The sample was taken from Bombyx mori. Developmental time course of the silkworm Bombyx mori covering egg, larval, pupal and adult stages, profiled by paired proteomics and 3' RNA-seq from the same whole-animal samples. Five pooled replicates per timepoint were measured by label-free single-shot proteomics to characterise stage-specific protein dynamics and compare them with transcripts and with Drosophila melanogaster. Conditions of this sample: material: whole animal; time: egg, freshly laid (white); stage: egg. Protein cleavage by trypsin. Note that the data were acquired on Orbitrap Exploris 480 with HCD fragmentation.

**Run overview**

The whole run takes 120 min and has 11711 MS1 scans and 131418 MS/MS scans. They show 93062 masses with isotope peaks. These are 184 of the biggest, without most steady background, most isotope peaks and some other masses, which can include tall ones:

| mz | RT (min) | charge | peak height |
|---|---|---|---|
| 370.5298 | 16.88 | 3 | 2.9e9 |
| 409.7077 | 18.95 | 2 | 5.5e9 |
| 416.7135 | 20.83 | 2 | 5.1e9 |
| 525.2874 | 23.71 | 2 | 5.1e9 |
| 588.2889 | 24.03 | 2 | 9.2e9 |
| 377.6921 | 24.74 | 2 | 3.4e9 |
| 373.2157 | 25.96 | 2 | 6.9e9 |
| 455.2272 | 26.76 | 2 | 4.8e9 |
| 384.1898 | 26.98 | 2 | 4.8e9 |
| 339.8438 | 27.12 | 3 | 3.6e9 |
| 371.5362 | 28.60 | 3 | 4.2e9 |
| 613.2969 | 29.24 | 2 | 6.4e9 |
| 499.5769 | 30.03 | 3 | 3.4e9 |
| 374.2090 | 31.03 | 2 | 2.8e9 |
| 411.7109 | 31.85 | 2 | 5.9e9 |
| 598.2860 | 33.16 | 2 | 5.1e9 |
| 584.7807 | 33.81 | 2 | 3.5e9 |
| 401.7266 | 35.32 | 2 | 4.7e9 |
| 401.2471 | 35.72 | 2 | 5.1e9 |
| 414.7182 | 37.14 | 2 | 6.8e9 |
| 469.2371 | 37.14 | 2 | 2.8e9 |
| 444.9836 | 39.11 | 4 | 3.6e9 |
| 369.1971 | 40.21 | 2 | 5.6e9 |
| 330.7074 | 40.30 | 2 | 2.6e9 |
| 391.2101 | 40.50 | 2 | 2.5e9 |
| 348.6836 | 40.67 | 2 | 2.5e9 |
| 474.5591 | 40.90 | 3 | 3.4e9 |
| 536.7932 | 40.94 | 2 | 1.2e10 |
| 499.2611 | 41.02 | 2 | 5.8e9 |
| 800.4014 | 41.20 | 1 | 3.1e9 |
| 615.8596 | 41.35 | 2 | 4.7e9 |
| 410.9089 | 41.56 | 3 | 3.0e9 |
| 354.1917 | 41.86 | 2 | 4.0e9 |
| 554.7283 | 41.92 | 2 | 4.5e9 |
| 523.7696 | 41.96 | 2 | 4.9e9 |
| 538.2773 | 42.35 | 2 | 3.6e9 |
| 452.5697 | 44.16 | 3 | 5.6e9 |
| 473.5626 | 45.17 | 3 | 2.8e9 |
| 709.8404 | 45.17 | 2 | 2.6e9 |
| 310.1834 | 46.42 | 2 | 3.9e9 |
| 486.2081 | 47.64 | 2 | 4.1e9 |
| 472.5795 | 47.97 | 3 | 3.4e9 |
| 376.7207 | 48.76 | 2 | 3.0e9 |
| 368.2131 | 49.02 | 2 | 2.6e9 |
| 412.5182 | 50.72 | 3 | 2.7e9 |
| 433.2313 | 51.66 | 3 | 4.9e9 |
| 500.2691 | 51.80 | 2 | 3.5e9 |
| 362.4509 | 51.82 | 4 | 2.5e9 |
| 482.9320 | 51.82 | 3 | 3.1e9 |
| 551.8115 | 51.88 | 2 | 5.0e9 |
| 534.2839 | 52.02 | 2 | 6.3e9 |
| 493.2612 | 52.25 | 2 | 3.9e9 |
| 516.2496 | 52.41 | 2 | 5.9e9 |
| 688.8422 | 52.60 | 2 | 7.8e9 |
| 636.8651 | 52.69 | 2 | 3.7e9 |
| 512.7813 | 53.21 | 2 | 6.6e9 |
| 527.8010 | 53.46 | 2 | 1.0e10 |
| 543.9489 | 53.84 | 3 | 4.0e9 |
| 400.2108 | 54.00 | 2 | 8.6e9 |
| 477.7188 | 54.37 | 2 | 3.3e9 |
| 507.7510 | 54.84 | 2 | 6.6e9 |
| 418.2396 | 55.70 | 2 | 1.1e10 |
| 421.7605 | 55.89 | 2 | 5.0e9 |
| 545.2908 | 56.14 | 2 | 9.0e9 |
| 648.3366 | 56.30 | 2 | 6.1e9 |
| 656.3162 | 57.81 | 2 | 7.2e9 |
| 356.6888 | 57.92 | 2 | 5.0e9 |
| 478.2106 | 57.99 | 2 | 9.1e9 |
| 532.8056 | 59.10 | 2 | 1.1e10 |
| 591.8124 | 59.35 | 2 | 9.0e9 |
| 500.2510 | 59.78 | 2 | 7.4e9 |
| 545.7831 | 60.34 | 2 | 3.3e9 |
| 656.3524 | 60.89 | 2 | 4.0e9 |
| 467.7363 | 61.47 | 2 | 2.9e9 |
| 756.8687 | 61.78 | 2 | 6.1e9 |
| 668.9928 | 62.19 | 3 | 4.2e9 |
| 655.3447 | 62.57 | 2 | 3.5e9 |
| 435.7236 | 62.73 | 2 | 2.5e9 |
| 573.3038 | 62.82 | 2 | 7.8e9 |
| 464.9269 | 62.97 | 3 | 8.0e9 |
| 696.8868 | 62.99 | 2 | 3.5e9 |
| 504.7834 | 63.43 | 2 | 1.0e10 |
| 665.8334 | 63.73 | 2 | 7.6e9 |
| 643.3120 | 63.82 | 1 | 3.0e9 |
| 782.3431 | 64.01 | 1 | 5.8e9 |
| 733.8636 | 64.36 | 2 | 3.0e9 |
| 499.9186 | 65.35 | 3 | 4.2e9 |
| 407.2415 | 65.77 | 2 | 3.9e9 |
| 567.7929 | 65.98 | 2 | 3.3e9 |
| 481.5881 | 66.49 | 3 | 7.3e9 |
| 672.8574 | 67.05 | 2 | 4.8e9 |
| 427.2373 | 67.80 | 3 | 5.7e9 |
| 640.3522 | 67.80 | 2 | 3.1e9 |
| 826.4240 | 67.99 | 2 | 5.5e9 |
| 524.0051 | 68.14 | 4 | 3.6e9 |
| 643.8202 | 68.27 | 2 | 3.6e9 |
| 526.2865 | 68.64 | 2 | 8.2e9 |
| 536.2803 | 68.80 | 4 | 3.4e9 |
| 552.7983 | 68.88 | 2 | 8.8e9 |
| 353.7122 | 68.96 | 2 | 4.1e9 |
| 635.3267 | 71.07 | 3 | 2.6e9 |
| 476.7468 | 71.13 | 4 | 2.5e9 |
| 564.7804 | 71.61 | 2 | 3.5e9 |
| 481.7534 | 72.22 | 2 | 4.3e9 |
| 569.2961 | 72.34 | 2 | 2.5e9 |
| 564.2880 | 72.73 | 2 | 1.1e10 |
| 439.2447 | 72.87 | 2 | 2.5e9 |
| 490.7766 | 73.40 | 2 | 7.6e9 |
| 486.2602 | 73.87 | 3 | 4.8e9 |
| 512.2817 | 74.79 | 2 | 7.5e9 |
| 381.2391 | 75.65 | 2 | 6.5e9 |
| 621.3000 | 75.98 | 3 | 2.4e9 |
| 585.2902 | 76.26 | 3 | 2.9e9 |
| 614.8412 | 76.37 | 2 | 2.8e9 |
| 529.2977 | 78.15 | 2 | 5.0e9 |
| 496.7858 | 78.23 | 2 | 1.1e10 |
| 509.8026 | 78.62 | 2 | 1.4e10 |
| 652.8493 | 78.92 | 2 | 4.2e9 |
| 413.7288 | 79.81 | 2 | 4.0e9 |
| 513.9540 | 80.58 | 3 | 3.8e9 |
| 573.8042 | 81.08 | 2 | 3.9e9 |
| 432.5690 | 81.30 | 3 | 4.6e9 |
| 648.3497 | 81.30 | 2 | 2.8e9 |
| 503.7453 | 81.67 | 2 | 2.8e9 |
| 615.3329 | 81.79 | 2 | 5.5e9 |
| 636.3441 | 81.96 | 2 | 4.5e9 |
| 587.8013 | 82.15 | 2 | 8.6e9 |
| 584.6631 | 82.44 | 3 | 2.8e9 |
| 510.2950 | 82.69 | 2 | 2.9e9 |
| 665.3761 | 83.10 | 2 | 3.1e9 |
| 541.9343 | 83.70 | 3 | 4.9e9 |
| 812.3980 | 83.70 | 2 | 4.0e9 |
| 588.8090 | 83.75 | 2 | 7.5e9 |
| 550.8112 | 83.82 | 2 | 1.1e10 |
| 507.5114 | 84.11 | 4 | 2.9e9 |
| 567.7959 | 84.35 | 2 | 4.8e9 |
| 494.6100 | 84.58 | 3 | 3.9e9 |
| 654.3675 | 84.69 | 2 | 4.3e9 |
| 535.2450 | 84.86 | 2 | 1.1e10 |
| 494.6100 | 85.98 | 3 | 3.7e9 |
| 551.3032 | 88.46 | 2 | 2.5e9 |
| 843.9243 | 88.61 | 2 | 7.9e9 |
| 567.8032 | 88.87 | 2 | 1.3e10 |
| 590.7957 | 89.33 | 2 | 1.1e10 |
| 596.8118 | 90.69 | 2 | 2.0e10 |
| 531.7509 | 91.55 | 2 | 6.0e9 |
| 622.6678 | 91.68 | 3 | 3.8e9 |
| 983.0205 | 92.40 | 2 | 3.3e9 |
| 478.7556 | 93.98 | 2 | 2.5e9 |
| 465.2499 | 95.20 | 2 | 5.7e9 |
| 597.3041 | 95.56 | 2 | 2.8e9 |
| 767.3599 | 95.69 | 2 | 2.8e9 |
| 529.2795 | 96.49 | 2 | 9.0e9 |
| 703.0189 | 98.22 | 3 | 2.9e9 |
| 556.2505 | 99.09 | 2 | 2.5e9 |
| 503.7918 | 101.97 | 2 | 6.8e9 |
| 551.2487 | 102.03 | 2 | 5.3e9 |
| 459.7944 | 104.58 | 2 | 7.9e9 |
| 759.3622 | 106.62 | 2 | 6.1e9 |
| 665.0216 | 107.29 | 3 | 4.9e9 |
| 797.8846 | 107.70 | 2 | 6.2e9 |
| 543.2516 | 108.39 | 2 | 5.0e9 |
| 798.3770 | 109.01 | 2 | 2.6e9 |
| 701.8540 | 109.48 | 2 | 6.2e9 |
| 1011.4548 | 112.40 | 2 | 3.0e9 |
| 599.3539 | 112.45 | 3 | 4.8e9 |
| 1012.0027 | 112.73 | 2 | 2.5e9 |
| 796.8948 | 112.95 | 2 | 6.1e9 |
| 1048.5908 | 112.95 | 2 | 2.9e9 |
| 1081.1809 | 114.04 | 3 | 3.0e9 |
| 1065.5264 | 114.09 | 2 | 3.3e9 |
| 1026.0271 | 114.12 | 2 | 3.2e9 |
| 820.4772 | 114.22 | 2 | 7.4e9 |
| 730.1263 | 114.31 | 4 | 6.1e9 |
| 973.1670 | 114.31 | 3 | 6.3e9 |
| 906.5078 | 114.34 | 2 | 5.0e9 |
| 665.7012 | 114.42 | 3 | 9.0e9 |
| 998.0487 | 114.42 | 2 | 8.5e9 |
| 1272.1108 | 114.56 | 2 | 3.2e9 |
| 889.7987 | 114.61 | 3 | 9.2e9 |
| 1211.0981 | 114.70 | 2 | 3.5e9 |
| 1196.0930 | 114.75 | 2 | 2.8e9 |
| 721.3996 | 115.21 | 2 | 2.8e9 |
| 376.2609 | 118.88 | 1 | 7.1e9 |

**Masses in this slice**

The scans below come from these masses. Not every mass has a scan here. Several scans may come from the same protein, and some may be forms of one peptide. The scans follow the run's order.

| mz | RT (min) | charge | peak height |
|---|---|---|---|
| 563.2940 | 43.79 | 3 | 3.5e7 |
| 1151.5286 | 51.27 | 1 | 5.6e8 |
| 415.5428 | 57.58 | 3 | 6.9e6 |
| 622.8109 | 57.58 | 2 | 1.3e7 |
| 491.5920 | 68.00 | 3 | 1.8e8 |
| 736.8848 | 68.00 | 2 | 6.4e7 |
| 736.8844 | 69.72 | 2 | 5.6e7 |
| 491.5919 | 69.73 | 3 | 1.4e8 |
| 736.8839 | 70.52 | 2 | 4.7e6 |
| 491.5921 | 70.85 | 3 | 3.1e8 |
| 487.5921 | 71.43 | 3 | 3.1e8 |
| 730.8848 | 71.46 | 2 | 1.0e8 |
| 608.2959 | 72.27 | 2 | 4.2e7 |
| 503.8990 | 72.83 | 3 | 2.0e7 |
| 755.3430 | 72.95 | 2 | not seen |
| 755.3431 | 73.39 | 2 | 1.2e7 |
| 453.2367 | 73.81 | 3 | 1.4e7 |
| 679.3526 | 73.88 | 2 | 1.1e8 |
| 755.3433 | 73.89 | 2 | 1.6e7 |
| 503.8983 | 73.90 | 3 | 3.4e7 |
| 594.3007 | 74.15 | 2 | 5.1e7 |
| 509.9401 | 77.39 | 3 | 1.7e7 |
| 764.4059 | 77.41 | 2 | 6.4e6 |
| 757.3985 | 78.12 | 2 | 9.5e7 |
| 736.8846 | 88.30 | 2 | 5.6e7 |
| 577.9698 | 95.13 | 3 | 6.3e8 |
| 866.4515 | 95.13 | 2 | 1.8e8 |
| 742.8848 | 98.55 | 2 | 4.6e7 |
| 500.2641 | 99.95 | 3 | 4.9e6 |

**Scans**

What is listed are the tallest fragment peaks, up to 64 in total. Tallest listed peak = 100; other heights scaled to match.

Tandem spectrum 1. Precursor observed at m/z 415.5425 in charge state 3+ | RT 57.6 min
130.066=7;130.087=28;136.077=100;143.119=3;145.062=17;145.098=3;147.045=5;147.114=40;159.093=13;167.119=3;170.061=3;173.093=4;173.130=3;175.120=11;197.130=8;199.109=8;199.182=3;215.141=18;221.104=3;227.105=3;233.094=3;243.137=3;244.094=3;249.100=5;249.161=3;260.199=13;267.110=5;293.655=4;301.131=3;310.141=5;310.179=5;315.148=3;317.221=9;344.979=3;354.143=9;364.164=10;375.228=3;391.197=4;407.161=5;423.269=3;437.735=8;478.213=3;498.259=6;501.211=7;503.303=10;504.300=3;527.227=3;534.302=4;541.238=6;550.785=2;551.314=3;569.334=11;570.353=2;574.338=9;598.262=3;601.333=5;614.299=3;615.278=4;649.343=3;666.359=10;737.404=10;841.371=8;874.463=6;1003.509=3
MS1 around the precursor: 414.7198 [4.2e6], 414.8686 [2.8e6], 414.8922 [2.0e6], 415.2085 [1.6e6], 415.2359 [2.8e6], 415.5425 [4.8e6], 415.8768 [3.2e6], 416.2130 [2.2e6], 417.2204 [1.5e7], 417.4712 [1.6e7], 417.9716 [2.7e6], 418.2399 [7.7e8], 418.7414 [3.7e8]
Best candidate: GSPEHYAWGIK [99%]
Source protein: Low molecular mass lipoprotein 3 (LP3, Q00802) (or a close relative)
Peak assignments:
130.09  y1-NH3
136.08  imm Y
145.06  b2
147.11  y1
159.09  imm W
199.11  internal PE-CO
227.11  internal PE
249.10  internal EH-H2O
260.20  y2
267.11  internal EH
301.13  internal HY
315.15  internal AWG
317.22  y3
364.16  internal PEH
437.74  y7 2+
478.21  internal YAWG
501.21  internal EHYA
503.30  y4
527.23  internal PEHY
550.79  y9 2+
574.34  y5
598.26  internal PEHYA
737.40  y6
874.46  y7
1003.51  y8

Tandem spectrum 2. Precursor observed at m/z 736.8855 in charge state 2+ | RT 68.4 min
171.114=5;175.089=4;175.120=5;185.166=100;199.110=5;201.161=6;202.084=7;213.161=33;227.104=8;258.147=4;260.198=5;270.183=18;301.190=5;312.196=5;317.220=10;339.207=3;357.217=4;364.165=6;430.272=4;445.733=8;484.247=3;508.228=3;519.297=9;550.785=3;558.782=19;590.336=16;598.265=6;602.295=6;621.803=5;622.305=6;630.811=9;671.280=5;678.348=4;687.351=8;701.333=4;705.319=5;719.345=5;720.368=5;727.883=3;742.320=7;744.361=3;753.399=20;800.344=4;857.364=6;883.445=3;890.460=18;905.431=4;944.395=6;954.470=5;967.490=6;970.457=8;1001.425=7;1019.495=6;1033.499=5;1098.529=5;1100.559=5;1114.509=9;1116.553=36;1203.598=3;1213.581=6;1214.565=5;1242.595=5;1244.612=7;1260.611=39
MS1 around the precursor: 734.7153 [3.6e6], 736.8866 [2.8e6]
Best candidate: VIGSPEHYAW[+15.9949]GIK [90%]
Source protein: Low molecular mass lipoprotein 3 (LP3, Q00802) (or a close relative)
Peak assignments:
171.11  internal IG
185.17  a2
199.11  internal PE-CO
213.16  b2
227.10  internal PE
258.15  internal IGS
260.20  y2
270.18  b3
317.22  y3
339.21  b4-H2O
357.22  b4
364.17  internal PEH
445.73  y7 2+
519.30  y4
558.78  y9 2+
590.34  y5
598.27  internal PEHYA
602.30  y10 2+
621.80  y11-H2O 2+
622.31  y11-NH3 2+
630.81  y11 2+
678.35  y12-H2O 2+
687.35  y12 2+
720.37  b7
727.88  parent-H2O 2+
753.40  y6
800.34  internal PEHYAW[+15.9949]
883.45  b8
890.46  y7
954.47  b9
1019.50  y8
1098.53  y9-H2O
1116.55  y9
1203.60  y10
1213.58  b11
1242.60  y11-H2O
1260.61  y11

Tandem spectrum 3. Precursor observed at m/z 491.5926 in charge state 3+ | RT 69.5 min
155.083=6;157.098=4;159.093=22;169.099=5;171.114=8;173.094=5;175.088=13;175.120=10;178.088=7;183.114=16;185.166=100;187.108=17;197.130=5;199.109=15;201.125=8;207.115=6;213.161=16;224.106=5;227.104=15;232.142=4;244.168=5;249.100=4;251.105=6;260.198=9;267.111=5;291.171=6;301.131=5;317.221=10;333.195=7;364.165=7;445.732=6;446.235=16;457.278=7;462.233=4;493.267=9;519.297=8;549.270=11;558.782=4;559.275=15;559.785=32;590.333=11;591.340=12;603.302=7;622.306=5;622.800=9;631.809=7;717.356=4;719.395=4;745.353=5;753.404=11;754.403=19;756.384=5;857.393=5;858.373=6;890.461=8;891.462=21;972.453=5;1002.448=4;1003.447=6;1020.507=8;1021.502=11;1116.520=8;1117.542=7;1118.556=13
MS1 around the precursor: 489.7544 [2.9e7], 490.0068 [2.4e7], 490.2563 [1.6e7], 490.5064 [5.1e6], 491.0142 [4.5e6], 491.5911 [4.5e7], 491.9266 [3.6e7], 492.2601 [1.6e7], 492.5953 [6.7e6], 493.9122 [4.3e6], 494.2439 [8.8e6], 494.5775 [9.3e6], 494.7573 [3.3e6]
The same neutral mass as scan 2, in a different charge state. Recurring here: that scan's y2, y3, y4, y5, y6, y7, y7 2+ and y9 2+.
Best candidate: VIGSPEHYAW[+15.9949]GIK [90%]
Source protein: Low molecular mass lipoprotein 3 (LP3, Q00802) (or a close relative)
Peak assignments:
159.09  imm W
185.17  a2
213.16  b2
260.20  y2
317.22  y3
364.17  internal PEH
445.73  y7 2+
519.30  y4
558.78  y9 2+
590.33  y5
753.40  y6
890.46  y7

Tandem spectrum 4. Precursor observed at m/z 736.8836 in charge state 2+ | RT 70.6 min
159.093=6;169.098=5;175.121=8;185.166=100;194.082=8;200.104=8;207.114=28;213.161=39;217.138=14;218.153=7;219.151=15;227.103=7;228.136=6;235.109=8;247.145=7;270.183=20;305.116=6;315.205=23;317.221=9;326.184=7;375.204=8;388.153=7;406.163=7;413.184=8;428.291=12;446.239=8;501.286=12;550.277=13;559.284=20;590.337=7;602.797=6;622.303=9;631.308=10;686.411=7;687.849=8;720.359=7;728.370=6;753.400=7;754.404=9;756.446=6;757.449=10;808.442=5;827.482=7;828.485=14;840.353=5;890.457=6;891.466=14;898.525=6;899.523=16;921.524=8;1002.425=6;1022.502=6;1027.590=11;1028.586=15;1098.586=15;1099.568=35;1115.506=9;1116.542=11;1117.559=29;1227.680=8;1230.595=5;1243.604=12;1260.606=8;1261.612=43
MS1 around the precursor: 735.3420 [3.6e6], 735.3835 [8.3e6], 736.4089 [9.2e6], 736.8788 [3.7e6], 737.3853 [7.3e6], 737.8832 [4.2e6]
Same neutral mass as scan 3, in a different charge state. The peaks in common include scan 3's b2, y3, y5, y6 and y7.
Best candidate: VIGSPEHYAW[+15.9949]GIK [70%]; anything else [30%]
Source protein: Low molecular mass lipoprotein 3 (LP3, Q00802) (or a close relative), if the peptide is right
Peak assignments:
159.09  imm W
185.17  a2
213.16  b2
270.18  b3
317.22  y3
501.29  y4-H2O
590.34  y5
622.30  y11-NH3 2+
728.37  parent-NH3 2+
753.40  y6
890.46  y7
1116.54  y9
1260.61  y11

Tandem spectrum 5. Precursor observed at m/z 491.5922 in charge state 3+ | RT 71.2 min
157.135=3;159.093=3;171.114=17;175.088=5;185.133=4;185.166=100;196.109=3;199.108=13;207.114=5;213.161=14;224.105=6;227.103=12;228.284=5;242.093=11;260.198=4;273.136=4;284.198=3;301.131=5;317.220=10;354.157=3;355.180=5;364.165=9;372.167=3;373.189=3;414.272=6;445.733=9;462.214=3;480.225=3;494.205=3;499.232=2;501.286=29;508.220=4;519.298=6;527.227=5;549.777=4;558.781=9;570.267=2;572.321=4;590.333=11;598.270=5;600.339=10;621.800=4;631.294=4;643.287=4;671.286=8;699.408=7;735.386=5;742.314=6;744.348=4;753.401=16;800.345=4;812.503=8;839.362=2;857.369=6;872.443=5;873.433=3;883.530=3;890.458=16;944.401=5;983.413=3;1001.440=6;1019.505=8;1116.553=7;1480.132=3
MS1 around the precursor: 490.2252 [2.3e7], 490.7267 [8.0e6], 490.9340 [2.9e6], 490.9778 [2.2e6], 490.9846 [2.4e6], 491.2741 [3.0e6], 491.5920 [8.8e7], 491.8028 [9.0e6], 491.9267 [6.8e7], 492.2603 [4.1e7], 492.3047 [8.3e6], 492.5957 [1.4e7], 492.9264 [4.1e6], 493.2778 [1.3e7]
Same precursor as scan 3, but 2 min later. Recurring here: scan 3's y2, y3, y4, y5, y6, y7, y7 2+ and y9 2+.
Best candidate: VIGSPEHYAW[+15.9949]GIK [90%]
Source protein: Low molecular mass lipoprotein 3 (LP3, Q00802) (or a close relative)
Peak assignments:
159.09  imm W
171.11  internal IG
185.17  a2
199.11  internal PE-CO
213.16  b2
227.10  internal PE
260.20  y2
273.14  internal HY-CO
301.13  internal HY
317.22  y3
364.17  internal PEH
372.17  internal HYA
373.19  internal W[+15.9949]GI
445.73  y7 2+
494.21  internal YAW[+15.9949]G
501.29  y4-H2O
519.30  y4
527.23  internal PEHY
549.78  y9-H2O 2+
558.78  y9 2+
590.33  y5
598.27  internal PEHYA
621.80  y11-H2O 2+
753.40  y6
800.35  internal PEHYAW[+15.9949]
873.43  y7-NH3
890.46  y7
1019.51  y8
1116.55  y9

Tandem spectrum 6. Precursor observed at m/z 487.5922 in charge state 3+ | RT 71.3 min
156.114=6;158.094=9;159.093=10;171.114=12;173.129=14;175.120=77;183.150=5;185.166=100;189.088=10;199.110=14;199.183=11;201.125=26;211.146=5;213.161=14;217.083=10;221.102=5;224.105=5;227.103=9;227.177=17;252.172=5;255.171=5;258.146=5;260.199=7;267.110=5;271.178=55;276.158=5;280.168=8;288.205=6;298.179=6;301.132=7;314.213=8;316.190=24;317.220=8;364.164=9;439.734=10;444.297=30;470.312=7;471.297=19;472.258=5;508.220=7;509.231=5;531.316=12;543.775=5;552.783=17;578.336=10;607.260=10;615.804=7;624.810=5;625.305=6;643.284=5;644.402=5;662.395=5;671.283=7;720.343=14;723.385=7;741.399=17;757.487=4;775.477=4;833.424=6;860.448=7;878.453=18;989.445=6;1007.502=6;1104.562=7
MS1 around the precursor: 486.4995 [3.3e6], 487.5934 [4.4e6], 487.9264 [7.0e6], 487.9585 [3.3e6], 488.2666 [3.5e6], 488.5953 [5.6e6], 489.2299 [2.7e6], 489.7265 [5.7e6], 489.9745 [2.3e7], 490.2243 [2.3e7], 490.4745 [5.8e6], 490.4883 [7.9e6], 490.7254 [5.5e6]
Compared with scan 5, the neutral mass is about 12.00 Da lighter. Recurring here: scan 5's b2, y2 and y3. Moved by the same mass, divided by the ion's charge: that scan's y5 to 578.34, y6 to 741.40, y7 to 878.45, y7 2+ to 439.73, y8 to 1007.50.
Best candidate: VIGSPEHYAW[+3.9949]GIK [85%]; anything else [15%]
Source protein: Low molecular mass lipoprotein 3 (LP3, Q00802) (or a close relative)
Peak assignments:
159.09  imm W
185.17  a2
213.16  b2
252.17  b3-H2O
258.15  internal IGS
260.20  y2
317.22  y3
364.16  internal PEH
439.73  y7 2+
543.78  y9-H2O 2+
552.78  y9 2+
578.34  y5
615.80  y11-H2O 2+
624.81  y11 2+
741.40  y6
878.45  y7
1007.50  y8
1104.56  y9

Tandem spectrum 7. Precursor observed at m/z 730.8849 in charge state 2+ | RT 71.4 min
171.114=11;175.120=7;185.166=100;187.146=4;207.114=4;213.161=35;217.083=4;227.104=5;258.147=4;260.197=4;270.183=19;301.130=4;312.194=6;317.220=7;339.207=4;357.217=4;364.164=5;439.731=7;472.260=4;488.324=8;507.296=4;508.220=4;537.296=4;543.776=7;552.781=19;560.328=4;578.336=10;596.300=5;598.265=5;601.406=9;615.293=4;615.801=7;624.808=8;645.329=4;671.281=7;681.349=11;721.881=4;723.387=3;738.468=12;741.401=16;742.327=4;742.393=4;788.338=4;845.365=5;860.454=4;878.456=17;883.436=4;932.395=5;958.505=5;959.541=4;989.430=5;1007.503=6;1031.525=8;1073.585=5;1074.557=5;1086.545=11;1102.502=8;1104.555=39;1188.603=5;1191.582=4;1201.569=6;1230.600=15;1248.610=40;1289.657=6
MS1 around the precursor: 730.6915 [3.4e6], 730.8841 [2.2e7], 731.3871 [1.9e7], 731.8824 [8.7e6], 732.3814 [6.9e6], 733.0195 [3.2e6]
The same neutral mass as scan 6, in a different charge state and at about the same time. Shared peaks include scan 6's y5, y6, y7, y7 2+, y8, y9, y9 2+ and y11 2+.
Best candidate: VIGSPEHYAW[+3.9949]GIK [90%]
Source protein: Low molecular mass lipoprotein 3 (LP3, Q00802) (or a close relative)
Peak assignments:
171.11  internal IG
185.17  a2
213.16  b2
227.10  internal PE
258.15  internal IGS
260.20  y2
270.18  b3
301.13  internal HY
317.22  y3
339.21  b4-H2O
357.22  b4
364.16  internal PEH
439.73  y7 2+
507.30  y4
543.78  y9-H2O 2+
552.78  y9 2+
578.34  y5
596.30  y10 2+
598.27  internal PEHYA
615.80  y11-H2O 2+
624.81  y11 2+
681.35  y12 2+
721.88  parent-H2O 2+
741.40  y6
788.34  internal PEHYAW[+3.9949]
878.46  y7
883.44  b8
1007.50  y8
1086.55  y9-H2O
1104.56  y9
1191.58  y10
1201.57  b11
1230.60  y11-H2O
1248.61  y11

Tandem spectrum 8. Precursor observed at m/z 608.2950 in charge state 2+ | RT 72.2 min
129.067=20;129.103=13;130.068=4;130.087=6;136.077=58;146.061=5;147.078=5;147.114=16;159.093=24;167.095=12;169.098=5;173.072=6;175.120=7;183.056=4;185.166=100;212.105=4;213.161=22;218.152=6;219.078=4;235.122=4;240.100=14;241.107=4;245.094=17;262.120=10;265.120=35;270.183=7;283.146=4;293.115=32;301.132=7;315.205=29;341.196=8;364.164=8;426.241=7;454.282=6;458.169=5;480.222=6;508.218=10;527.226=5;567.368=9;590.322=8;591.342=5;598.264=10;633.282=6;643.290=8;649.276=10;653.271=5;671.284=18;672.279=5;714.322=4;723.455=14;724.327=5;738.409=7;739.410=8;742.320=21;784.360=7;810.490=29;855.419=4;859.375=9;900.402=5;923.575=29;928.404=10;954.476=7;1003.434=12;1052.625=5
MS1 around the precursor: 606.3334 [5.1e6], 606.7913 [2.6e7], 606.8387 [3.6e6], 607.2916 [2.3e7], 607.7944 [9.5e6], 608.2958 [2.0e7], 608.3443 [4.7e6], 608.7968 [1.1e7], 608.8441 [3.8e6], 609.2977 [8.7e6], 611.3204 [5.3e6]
Compared with scan 6, the neutral mass is about 245.18 Da lighter. Shared peaks include scan 6's b2. Moved by the same mass: that scan's y7 to 633.28 (y5 here), y9 to 859.38 (y7 here).
Best candidate: VIGSPEHYAWG [55%]; anything else [45%]
Source protein: Low molecular mass lipoprotein 3 (LP3, Q00802) (or a close relative), if the peptide is right
Peak assignments:
136.08  imm Y
159.09  imm W
185.17  a2
213.16  b2
262.12  y2
270.18  b3
364.16  internal PEH
527.23  internal PEHY
598.26  internal PEHYA
633.28  y5
859.38  y7
928.40  y8-H2O
954.48  b9
1003.43  y9

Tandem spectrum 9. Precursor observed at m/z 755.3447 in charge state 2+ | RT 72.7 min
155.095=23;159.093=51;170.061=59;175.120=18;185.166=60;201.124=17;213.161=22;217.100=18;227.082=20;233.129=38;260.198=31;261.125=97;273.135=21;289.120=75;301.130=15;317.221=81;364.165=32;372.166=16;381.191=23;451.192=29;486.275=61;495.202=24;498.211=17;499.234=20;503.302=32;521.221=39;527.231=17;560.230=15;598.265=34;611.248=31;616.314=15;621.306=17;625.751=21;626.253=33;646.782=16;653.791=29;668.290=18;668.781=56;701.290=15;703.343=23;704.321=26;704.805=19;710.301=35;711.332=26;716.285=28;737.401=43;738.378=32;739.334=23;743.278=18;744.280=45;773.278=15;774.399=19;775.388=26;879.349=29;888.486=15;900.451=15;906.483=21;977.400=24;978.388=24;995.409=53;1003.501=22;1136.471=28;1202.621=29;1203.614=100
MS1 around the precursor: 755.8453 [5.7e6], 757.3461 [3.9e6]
Best candidate: VIGSPEHYAWGIK with an iron(III) ion in place of three protons (+52.911 Da); the site is not settled [25%]; anything else [75%]
Source protein: Low molecular mass lipoprotein 3 (LP3, Q00802) (or a close relative), if the peptide is right
Peak assignments:
159.09  imm W
185.17  a2
213.16  b2
260.20  y2
317.22  y3
486.28  y4-NH3
503.30  y4
625.75  b11 2+
737.40  y6
773.28  b7

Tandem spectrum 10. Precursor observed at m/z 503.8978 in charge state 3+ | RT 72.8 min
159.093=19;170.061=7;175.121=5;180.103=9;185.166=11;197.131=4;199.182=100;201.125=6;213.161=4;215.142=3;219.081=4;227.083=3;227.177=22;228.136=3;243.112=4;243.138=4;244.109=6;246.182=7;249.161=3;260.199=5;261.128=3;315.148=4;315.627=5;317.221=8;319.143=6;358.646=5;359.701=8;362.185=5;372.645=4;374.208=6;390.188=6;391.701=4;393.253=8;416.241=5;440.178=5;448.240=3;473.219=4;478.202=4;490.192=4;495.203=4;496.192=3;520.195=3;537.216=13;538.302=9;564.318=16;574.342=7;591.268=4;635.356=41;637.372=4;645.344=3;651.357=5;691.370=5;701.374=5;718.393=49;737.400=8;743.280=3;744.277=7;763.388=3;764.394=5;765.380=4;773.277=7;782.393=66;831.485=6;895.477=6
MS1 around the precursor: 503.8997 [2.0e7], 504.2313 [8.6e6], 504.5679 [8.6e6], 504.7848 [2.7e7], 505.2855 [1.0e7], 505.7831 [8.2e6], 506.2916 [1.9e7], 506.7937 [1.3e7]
Best candidate: VIGSPEHYAWGIK + an iron(III) ion in place of three protons (+52.911 Da) (site open) [30%]; anything else [70%]
Source protein: Low molecular mass lipoprotein 3 (LP3, Q00802) (or a close relative), if the peptide is right
Peak assignments:
159.09  imm W
185.17  a2
213.16  b2
260.20  y2
317.22  y3
520.20  y8-NH3 2+
574.34  y5
737.40  y6
773.28  b7

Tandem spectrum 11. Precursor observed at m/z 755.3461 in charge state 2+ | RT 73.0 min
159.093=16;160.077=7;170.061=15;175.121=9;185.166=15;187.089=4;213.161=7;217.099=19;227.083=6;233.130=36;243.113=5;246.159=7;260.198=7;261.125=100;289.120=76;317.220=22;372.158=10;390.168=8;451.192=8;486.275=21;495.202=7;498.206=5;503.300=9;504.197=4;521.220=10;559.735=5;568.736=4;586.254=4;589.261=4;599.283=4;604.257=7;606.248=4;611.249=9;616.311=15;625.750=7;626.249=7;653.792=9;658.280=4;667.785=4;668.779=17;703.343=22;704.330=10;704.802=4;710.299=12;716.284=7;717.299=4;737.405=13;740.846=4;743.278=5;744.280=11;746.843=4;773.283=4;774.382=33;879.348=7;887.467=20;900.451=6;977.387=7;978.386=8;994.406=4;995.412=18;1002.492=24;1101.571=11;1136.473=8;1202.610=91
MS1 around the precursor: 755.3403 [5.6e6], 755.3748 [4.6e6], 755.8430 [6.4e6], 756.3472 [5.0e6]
Best candidate: no peptide assigned

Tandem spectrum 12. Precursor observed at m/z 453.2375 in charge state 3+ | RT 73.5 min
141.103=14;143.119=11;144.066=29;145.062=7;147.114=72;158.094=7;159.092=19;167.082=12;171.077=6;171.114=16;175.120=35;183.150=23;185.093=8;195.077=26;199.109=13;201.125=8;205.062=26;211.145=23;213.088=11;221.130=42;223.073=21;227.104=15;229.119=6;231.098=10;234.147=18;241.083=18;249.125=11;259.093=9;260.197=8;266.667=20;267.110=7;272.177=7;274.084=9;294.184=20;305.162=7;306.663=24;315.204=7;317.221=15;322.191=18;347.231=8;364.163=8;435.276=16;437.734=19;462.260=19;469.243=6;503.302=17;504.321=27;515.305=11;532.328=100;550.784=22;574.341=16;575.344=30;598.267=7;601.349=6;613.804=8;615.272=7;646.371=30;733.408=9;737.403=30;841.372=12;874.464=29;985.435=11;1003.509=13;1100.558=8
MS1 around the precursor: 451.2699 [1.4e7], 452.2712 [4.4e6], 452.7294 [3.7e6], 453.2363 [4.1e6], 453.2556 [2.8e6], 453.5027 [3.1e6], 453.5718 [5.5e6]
Relative to scan 1, this peptide measures about 113.09 Da heavier. Shared peaks include that scan's y3, y4, y5, y6, y7, y7 2+, y8 and y9 2+.
Best candidate: IGSPEHYAWGIK [99%]
Source protein: Low molecular mass lipoprotein 3 (LP3, Q00802) (or a close relative)
Peak assignments:
143.12  a2
147.11  y1
159.09  imm W
171.11  b2
260.20  y2
317.22  y3
364.16  internal PEH
437.73  y7 2+
503.30  y4
550.78  y9 2+
574.34  y5
598.27  internal PEHYA
613.80  y11-H2O 2+
737.40  y6
874.46  y7
1003.51  y8
1100.56  y9

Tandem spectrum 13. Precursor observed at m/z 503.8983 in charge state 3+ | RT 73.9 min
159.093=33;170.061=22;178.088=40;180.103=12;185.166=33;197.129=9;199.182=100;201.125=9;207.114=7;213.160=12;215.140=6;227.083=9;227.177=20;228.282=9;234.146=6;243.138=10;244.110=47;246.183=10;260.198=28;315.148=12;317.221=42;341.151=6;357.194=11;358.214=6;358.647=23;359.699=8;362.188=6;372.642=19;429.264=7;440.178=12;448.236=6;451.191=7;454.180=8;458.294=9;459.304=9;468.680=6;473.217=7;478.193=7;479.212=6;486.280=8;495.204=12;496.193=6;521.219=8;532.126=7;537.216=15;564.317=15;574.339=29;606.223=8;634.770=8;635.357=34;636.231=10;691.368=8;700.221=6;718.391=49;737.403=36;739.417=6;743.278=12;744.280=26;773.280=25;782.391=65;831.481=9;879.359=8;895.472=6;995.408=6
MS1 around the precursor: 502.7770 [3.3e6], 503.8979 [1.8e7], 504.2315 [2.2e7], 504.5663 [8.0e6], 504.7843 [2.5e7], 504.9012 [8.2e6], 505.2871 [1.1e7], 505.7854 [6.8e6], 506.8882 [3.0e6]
Against scan 2, the neutral mass is about 36.92 Da heavier. The peaks in common include scan 2's b2, y2 and y3.
Best candidate: VIGSPEHYAWGIK with an iron(III) ion in place of three protons (+52.911 Da) (unlocalised) [90%]
Source protein: Low molecular mass lipoprotein 3 (LP3, Q00802) (or a close relative)
Peak assignments:
159.09  imm W
185.17  a2
213.16  b2
260.20  y2
315.15  internal AWG
317.22  y3
357.19  internal WGI
468.68  b8 2+
486.28  y4-NH3
574.34  y5
636.23  b6
737.40  y6
773.28  b7

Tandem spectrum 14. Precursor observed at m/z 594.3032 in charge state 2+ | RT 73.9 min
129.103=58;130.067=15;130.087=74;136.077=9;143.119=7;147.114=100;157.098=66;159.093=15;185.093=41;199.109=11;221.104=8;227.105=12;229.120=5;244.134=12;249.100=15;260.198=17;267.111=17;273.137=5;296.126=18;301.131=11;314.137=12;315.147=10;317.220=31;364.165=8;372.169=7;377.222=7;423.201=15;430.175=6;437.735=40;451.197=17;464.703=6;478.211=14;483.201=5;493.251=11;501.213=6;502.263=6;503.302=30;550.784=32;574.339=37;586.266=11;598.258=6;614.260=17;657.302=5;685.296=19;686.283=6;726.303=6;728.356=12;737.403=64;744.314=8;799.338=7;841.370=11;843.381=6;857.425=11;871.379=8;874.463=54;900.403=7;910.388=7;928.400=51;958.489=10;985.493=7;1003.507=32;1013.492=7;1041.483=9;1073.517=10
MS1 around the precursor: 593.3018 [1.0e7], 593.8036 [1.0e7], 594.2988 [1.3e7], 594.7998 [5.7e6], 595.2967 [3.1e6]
Compared with scan 1, this peptide measures about 57.01 Da lighter. The peaks in common include scan 1's y3, y4, y5, y6, y7, y7 2+, y8 and y9 2+.
Best candidate: SPEHYAWGIK [90%]
Source protein: Low molecular mass lipoprotein 3 (LP3, Q00802) (or a close relative)
Peak assignments:
129.10  y1-H2O
130.09  y1-NH3
136.08  imm Y
147.11  y1
157.10  a2
159.09  imm W
185.09  b2
199.11  internal PE-CO
227.11  internal PE
249.10  internal EH-H2O
260.20  y2
267.11  internal EH
273.14  internal HY-CO
296.13  b3-H2O
301.13  internal HY
314.14  b3
315.15  internal AWG
317.22  y3
364.17  internal PEH
372.17  internal HYA
423.20  a4
430.18  internal EHY
437.74  y7 2+
451.20  b4
464.70  b8 2+
478.21  internal YAWG
493.25  y8-H2O 2+
501.21  internal EHYA
503.30  y4
550.78  y9 2+
574.34  y5
586.27  a5
614.26  b5
657.30  a6
685.30  b6
737.40  y6
843.38  a7
871.38  b7
874.46  y7
900.40  a8
910.39  b8-H2O
928.40  b8
985.49  y8-H2O
1003.51  y8
1013.49  a9
1041.48  b9

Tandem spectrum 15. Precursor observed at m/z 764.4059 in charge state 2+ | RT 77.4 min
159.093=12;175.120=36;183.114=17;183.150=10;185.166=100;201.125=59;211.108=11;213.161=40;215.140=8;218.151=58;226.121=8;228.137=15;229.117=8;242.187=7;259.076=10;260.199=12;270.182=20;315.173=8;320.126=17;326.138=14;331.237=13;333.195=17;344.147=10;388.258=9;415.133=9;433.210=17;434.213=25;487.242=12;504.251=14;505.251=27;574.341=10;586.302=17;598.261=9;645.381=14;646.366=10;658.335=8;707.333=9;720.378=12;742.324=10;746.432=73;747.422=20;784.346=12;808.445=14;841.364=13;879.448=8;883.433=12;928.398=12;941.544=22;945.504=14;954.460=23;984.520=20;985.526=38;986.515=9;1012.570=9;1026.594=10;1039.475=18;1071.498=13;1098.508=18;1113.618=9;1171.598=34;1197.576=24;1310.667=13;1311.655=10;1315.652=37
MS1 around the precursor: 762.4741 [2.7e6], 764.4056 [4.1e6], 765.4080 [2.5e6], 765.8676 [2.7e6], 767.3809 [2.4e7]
Relative to scan 2, the neutral mass is about 55.04 Da heavier. The peaks in common include that scan's b2, b3, b7, b8 and b9. Shifted by that mass: that scan's y4 to 574.34 (y5 here), y5 to 645.38 (y6 here), y6 to 808.45 (y7 here), y7 to 945.50 (y8 here), y9 to 1171.60 (y10 here).
Best candidate: VIGSPEHYAWGIKA [99%]
Source protein: Low molecular mass lipoprotein 3 (LP3, Q00802) (or a close relative)
Peak assignments:
159.09  imm W
185.17  a2
201.13  y2-NH3
213.16  b2
218.15  y2
242.19  a3
270.18  b3
331.24  y3
388.26  y4
433.21  b8-H2O 2+
574.34  y5
586.30  y10 2+
645.38  y6
658.34  y12 2+
720.38  b7
784.35  internal PEHYAW
808.45  y7
883.43  b8
945.50  y8
954.46  b9
1171.60  y10
1197.58  b11
1310.67  b12
1315.65  y12

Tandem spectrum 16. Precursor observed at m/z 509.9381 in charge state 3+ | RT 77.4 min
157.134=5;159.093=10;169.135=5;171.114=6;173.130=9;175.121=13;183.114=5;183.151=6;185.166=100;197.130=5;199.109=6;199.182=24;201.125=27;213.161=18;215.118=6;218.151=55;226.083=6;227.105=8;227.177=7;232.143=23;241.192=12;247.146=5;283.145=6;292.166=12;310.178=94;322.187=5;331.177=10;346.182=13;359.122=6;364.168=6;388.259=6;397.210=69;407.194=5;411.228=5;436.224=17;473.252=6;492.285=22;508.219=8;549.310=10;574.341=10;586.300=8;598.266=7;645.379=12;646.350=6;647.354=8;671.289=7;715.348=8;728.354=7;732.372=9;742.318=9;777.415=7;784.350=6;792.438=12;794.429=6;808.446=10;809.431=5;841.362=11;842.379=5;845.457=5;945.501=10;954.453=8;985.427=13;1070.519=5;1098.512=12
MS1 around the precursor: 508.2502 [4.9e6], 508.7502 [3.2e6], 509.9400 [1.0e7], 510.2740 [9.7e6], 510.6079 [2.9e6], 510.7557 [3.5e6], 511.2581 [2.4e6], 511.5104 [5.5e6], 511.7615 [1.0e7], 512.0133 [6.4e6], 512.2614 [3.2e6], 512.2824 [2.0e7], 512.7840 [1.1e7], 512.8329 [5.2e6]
The same neutral mass as scan 15, at another charge and at about the same time. Shared peaks include scan 15's b9, y2, y4, y5, y6, y7, y8 and y10 2+.
Best candidate: VIGSPEHYAWGIKA [99%]
Source protein: Low molecular mass lipoprotein 3 (LP3, Q00802) (or a close relative)
Peak assignments:
159.09  imm W
185.17  a2
201.13  y2-NH3
213.16  b2
218.15  y2
388.26  y4
473.25  y8 2+
574.34  y5
586.30  y10 2+
598.27  internal PEHYA
645.38  y6
784.35  internal PEHYAW
808.45  y7
945.50  y8
954.45  b9

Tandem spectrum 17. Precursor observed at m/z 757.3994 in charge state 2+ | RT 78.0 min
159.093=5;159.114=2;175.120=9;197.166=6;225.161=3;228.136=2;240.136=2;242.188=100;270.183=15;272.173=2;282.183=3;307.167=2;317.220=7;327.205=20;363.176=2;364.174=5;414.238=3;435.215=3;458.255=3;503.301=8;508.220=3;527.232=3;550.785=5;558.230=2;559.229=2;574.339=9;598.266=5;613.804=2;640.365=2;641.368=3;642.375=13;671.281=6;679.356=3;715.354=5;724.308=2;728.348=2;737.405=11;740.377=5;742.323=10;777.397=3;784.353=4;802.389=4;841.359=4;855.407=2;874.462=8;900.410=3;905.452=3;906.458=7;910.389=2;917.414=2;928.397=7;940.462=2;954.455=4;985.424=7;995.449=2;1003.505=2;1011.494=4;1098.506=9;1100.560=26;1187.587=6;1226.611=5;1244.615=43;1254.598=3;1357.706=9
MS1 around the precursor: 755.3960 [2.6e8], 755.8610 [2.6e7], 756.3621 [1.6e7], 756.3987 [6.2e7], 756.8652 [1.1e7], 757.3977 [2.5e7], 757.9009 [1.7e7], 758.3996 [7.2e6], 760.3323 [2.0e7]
Against scan 13, the neutral mass is about 4.11 Da heavier. Recurring here: that scan's y3, y5 and y6. Moved by the same mass: that scan's b7 to 777.40.
Best candidate: [+57.0215]-VIGSPEHYAWGIK [75%]; anything else [25%]
Source protein: Low molecular mass lipoprotein 3 (LP3, Q00802) (or a close relative), if the peptide is right
Peak assignments:
159.09  imm W
242.19  a2
270.18  b2
317.22  y3
327.21  b3
414.24  b4
503.30  y4
527.23  internal PEHY
550.79  y9 2+
574.34  y5
598.27  internal PEHYA
613.80  y11-H2O 2+
679.36  y12 2+
737.41  y6
777.40  b7
874.46  y7
940.46  b8
1003.51  y8
1011.49  b9
1100.56  y9
1187.59  y10
1226.61  y11-H2O
1244.62  y11
1254.60  b11
1357.71  y12

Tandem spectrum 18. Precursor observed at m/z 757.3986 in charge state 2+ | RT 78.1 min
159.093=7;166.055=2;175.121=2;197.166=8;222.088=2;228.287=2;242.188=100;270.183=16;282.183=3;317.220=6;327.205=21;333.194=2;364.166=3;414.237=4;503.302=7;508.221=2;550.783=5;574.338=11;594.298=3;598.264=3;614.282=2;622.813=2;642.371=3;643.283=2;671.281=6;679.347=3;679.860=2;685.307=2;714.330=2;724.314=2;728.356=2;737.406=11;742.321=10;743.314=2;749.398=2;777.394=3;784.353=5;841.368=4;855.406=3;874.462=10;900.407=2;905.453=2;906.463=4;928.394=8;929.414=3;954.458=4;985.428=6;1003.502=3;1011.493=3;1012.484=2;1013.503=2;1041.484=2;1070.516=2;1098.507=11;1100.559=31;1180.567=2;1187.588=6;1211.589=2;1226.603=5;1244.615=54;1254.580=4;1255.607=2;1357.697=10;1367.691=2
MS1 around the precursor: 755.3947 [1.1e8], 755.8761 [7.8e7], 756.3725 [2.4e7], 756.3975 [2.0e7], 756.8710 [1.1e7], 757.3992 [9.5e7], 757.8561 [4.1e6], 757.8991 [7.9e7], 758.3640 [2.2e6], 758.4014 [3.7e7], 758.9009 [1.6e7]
Compared with scan 13, the neutral mass is about 4.11 Da heavier. The peaks in common include that scan's y3, y5 and y6. Moved by the same mass: scan 13's b7 to 777.39.
Best candidate: [+57.0215]-VIGSPEHYAWGIK [65%]; anything else [35%]
Source protein: Low molecular mass lipoprotein 3 (LP3, Q00802) (or a close relative), if the peptide is right
Peak assignments:
159.09  imm W
242.19  a2
270.18  b2
317.22  y3
327.21  b3
364.17  internal PEH
414.24  b4
503.30  y4
550.78  y9 2+
574.34  y5
594.30  y10 2+
598.26  internal PEHYA
622.81  y11 2+
679.35  y12 2+
737.41  y6
749.40  a7
777.39  b7
874.46  y7
1003.50  y8
1011.49  b9
1100.56  y9
1187.59  y10
1226.60  y11-H2O
1244.62  y11
1357.70  y12
1367.69  b12

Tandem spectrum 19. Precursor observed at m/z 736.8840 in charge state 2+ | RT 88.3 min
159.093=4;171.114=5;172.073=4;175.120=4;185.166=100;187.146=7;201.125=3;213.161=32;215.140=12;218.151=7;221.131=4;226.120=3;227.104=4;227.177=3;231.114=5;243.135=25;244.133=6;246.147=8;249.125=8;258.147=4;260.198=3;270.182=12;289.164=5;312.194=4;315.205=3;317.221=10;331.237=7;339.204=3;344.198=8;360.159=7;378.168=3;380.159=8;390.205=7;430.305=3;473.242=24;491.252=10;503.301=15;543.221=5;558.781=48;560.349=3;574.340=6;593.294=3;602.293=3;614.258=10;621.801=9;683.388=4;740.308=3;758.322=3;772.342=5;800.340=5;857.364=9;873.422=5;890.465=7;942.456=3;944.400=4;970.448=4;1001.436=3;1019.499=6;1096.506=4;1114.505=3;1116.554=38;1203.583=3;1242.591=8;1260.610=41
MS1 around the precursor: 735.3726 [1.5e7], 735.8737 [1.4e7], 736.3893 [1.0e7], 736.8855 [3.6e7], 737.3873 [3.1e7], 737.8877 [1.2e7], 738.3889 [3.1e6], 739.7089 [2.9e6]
Same neutral mass as scan 5, at another charge, but 17 min later. A modification may sit on another residue here, which would move the fragments between the two sites. The peaks in common include that scan's b2, y2, y3, y7, y8, y9 and y9 2+.
Best candidate: VIGSPEH[+15.9949]YAWGIK [75%]; anything else [25%]
Source protein: Low molecular mass lipoprotein 3 (LP3, Q00802) (or a close relative), if the peptide is right
Peak assignments:
159.09  imm W
171.11  internal IG
185.17  a2
213.16  b2
227.10  internal PE
258.15  internal IGS
260.20  y2
270.18  b3
317.22  y3
339.20  b4-H2O
380.16  internal PEH[+15.9949]
503.30  y4
543.22  internal PEH[+15.9949]Y
558.78  y9 2+
574.34  y5
593.29  y10-H2O 2+
602.29  y10 2+
614.26  internal PEH[+15.9949]YA
621.80  y11-H2O 2+
800.34  internal PEH[+15.9949]YAW
873.42  y7-NH3
890.47  y7
1019.50  y8
1116.55  y9
1203.58  y10
1242.59  y11-H2O
1260.61  y11

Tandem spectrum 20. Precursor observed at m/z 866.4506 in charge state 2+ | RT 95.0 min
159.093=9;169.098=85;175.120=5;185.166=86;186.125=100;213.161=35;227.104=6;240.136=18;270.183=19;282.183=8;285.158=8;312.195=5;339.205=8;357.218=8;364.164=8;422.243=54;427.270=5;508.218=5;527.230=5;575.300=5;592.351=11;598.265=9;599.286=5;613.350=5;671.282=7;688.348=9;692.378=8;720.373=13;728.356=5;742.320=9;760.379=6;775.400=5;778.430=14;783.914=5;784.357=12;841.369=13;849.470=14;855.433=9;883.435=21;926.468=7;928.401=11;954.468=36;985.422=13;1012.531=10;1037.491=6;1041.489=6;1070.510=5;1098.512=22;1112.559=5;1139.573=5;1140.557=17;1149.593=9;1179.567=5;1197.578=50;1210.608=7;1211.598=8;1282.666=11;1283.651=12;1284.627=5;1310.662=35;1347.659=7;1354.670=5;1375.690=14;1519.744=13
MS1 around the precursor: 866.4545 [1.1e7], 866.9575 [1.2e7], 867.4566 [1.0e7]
Relative to scan 15, this peptide measures about 204.09 Da heavier. Shared peaks include that scan's b2, b3, b7, b8, b9, b11 and b12. Moved by the same mass: that scan's y2 to 422.24 (y3 here), y4 to 592.35 (y5 here), y5 to 778.43 (y6 here), y6 to 849.47 (y7 here), y7 to 1012.53 (y8 here).
Best candidate: VIGSPEHYAWGIK[+57.0215]AF [75%]; anything else [25%]
Source protein: Low molecular mass lipoprotein 3 (LP3, Q00802) (or a close relative), if the peptide is right
Peak assignments:
159.09  imm W
185.17  a2
213.16  b2
227.10  internal PE
270.18  b3
339.21  b4-H2O
357.22  b4
364.16  internal PEH
422.24  y3
427.27  internal GIK[+57.0215]A
527.23  internal PEHY
575.30  y9 2+
592.35  y5
598.27  internal PEHYA
688.35  y11 2+
692.38  a7
720.37  b7
760.38  y13 2+
775.40  b14-NH3 2+
778.43  y6
783.91  b14 2+
849.47  y7
883.44  b8
954.47  b9
1012.53  y8
1112.56  a10
1140.56  b10
1149.59  y9
1179.57  b11-H2O
1197.58  b11
1282.67  a12
1310.66  b12
1375.69  y11
1519.74  y13

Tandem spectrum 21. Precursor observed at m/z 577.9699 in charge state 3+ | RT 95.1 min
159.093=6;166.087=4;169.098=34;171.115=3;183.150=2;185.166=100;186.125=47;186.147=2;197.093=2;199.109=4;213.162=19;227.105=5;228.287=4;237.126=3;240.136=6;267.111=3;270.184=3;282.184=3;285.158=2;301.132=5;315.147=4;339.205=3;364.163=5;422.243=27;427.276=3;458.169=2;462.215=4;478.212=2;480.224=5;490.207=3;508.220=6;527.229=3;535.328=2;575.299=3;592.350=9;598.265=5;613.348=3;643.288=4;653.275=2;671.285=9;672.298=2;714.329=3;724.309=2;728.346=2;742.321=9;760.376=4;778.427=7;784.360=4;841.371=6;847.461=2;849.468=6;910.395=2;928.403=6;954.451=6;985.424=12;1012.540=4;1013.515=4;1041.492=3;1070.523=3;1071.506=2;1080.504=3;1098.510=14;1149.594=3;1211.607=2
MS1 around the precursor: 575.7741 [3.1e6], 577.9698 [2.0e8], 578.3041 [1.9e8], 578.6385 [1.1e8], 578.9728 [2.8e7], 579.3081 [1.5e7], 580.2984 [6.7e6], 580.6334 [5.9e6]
Against scan 15, this peptide measures about 204.09 Da heavier. The peaks in common include scan 15's b2 and b3. Shifted by that mass: that scan's y2 to 422.24 (y3 here), y3 to 535.33 (y4 here), y4 to 592.35 (y5 here), y5 to 778.43 (y6 here), y6 to 849.47 (y7 here).
Best candidate: VIGSPEHYAWGIK[+57.0215]AF [90%]
Source protein: Low molecular mass lipoprotein 3 (LP3, Q00802) (or a close relative)
Peak assignments:
159.09  imm W
166.09  y1
171.12  internal IG
185.17  a2
199.11  internal PE-CO
213.16  b2
227.11  internal PE
237.13  y2
267.11  internal EH
270.18  b3
301.13  internal HY
315.15  internal AWG
339.21  b4-H2O
364.16  internal PEH
422.24  y3
478.21  internal YAWG
527.23  internal PEHY
535.33  y4
575.30  y9 2+
592.35  y5
598.27  internal PEHYA
760.38  y13 2+
778.43  y6
849.47  y7
1012.54  y8
1149.59  y9

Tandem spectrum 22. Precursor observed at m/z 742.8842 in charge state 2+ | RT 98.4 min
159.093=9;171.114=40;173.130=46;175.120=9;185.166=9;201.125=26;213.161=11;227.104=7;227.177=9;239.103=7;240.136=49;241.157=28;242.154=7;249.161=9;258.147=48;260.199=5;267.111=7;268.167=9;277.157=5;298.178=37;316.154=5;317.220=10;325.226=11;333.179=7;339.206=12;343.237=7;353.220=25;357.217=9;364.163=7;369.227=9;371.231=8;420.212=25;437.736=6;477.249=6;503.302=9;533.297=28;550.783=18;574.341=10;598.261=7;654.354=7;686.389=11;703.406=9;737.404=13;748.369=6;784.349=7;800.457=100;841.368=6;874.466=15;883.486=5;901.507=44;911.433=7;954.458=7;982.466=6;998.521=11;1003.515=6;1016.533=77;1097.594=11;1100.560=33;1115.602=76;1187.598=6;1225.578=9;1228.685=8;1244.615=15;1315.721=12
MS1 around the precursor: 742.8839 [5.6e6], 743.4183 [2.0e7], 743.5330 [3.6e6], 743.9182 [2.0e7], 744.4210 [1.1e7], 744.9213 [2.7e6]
Compared with scan 2, the neutral mass is about 12.00 Da heavier. Recurring here: that scan's y2 and y3. Shifted by that mass: scan 2's b11 to 1225.58.
Best candidate: [+27.9949]-VIGSPEHYAWGIK [85%]; anything else [15%]
Source protein: Low molecular mass lipoprotein 3 (LP3, Q00802) (or a close relative)
Peak assignments:
159.09  imm W
213.16  a2
240.14  internal IGS-H2O
241.16  b2
258.15  internal IGS
260.20  y2
298.18  b3
317.22  y3
364.16  internal PEH
437.74  y7 2+
503.30  y4
550.78  y9 2+
574.34  y5
737.40  y6
748.37  b7
784.35  internal PEHYAW
874.47  y7
911.43  b8
982.47  b9
1003.52  y8
1100.56  y9
1187.60  y10
1225.58  b11
1244.62  y11

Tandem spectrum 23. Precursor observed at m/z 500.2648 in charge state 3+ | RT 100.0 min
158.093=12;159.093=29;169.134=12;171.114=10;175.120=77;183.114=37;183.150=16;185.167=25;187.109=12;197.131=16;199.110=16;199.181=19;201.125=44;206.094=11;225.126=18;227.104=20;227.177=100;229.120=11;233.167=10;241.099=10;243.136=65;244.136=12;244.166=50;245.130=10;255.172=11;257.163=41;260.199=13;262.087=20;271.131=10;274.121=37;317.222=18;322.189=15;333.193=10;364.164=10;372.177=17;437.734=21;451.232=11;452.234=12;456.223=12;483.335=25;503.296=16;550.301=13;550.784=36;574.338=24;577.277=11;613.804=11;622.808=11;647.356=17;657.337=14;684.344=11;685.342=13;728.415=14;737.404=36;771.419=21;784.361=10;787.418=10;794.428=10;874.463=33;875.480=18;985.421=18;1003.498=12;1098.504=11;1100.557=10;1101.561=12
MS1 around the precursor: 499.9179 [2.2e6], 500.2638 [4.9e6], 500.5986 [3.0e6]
Against scan 13, the neutral mass is about 10.90 Da lighter. Shared peaks include scan 13's y2, y3, y5 and y6.
Best candidate: [+42.0106]-VIGSPEHYAWGIK [80%]; anything else [20%]
Source protein: Low molecular mass lipoprotein 3 (LP3, Q00802) (or a close relative), if the peptide is right
Peak assignments:
159.09  imm W
227.18  a2
255.17  b2
260.20  y2
317.22  y3
364.16  internal PEH
437.73  y7 2+
503.30  y4
550.78  y9 2+
574.34  y5
613.80  y11-H2O 2+
622.81  y11 2+
737.40  y6
874.46  y7
1003.50  y8
1100.56  y9
1101.56  y9 isotope

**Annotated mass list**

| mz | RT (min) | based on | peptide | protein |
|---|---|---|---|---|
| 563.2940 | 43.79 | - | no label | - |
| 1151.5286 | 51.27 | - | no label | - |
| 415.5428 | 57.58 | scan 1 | GSPEHYAWGIK | LP3 (or a close relative) |
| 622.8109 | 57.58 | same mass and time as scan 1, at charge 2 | GSPEHYAWGIK | LP3 (or a close relative) |
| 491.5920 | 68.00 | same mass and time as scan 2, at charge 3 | VIGSPEHYAW[+15.9949]GIK | LP3 (or a close relative) |
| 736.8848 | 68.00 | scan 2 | VIGSPEHYAW[+15.9949]GIK | LP3 (or a close relative) |
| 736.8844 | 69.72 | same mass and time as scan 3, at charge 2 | VIGSPEHYAW[+15.9949]GIK | LP3 (or a close relative) |
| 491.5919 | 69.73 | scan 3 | VIGSPEHYAW[+15.9949]GIK | LP3 (or a close relative) |
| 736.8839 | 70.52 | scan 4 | VIGSPEHYAW[+15.9949]GIK (uncertain) | LP3 (or a close relative), if the peptide is right |
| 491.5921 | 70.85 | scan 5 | VIGSPEHYAW[+15.9949]GIK | LP3 (or a close relative) |
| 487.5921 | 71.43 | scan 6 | VIGSPEHYAW[+3.9949]GIK | LP3 (or a close relative) |
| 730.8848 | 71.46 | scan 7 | VIGSPEHYAW[+3.9949]GIK | LP3 (or a close relative) |
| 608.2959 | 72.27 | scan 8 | VIGSPEHYAWG (uncertain) | LP3 (or a close relative), if the peptide is right |
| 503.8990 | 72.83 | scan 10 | VIGSPEHYAWGIK with an iron(III) ion in place of three protons (+52.911 Da) (unlocalised) (only a guess) | LP3 (or a close relative), if the peptide is right |
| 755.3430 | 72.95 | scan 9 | VIGSPEHYAWGIK + an iron(III) ion in place of three protons (+52.911 Da) (site open) (only a guess) | LP3 (or a close relative), if the peptide is right |
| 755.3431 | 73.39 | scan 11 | no label | - |
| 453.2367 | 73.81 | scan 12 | IGSPEHYAWGIK | LP3 (or a close relative) |
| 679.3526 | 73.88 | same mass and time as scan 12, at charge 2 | IGSPEHYAWGIK | LP3 (or a close relative) |
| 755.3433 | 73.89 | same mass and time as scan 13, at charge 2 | VIGSPEHYAWGIK and an iron(III) ion in place of three protons (+52.911 Da), position not fixed by the fragments | LP3 (or a close relative) |
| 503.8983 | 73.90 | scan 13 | VIGSPEHYAWGIK, carrying an iron(III) ion in place of three protons (+52.911 Da) at an undetermined site | LP3 (or a close relative) |
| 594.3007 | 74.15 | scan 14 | SPEHYAWGIK | LP3 (or a close relative) |
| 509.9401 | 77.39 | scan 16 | VIGSPEHYAWGIKA | LP3 (or a close relative) |
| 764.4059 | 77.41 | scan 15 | VIGSPEHYAWGIKA | LP3 (or a close relative) |
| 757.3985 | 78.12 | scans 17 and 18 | [+57.0215]-VIGSPEHYAWGIK (uncertain) | LP3 (or a close relative), if the peptide is right |
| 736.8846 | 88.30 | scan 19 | VIGSPEH[+15.9949]YAWGIK (uncertain) | LP3 (or a close relative), if the peptide is right |
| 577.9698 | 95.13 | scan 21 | VIGSPEHYAWGIK[+57.0215]AF | LP3 (or a close relative) |
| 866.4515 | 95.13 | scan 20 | VIGSPEHYAWGIK[+57.0215]AF (uncertain) | LP3 (or a close relative), if the peptide is right |
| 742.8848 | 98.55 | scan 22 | [+27.9949]-VIGSPEHYAWGIK | LP3 (or a close relative) |
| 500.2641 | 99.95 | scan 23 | [+42.0106]-VIGSPEHYAWGIK (uncertain) | LP3 (or a close relative), if the peptide is right |

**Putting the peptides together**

- Scans 1, 2, 3, 5, 6, 7, 12, 13, 14, 15, 16, 21 and 22: 6 peptides of Low molecular mass lipoprotein 3 (LP3, Q00802). These scans cover residues 242-256 of its 256 residues. Each could also come from a close relative. Scans 4, 8, 9, 10, 17, 18, 19, 20 and 23 may belong here too.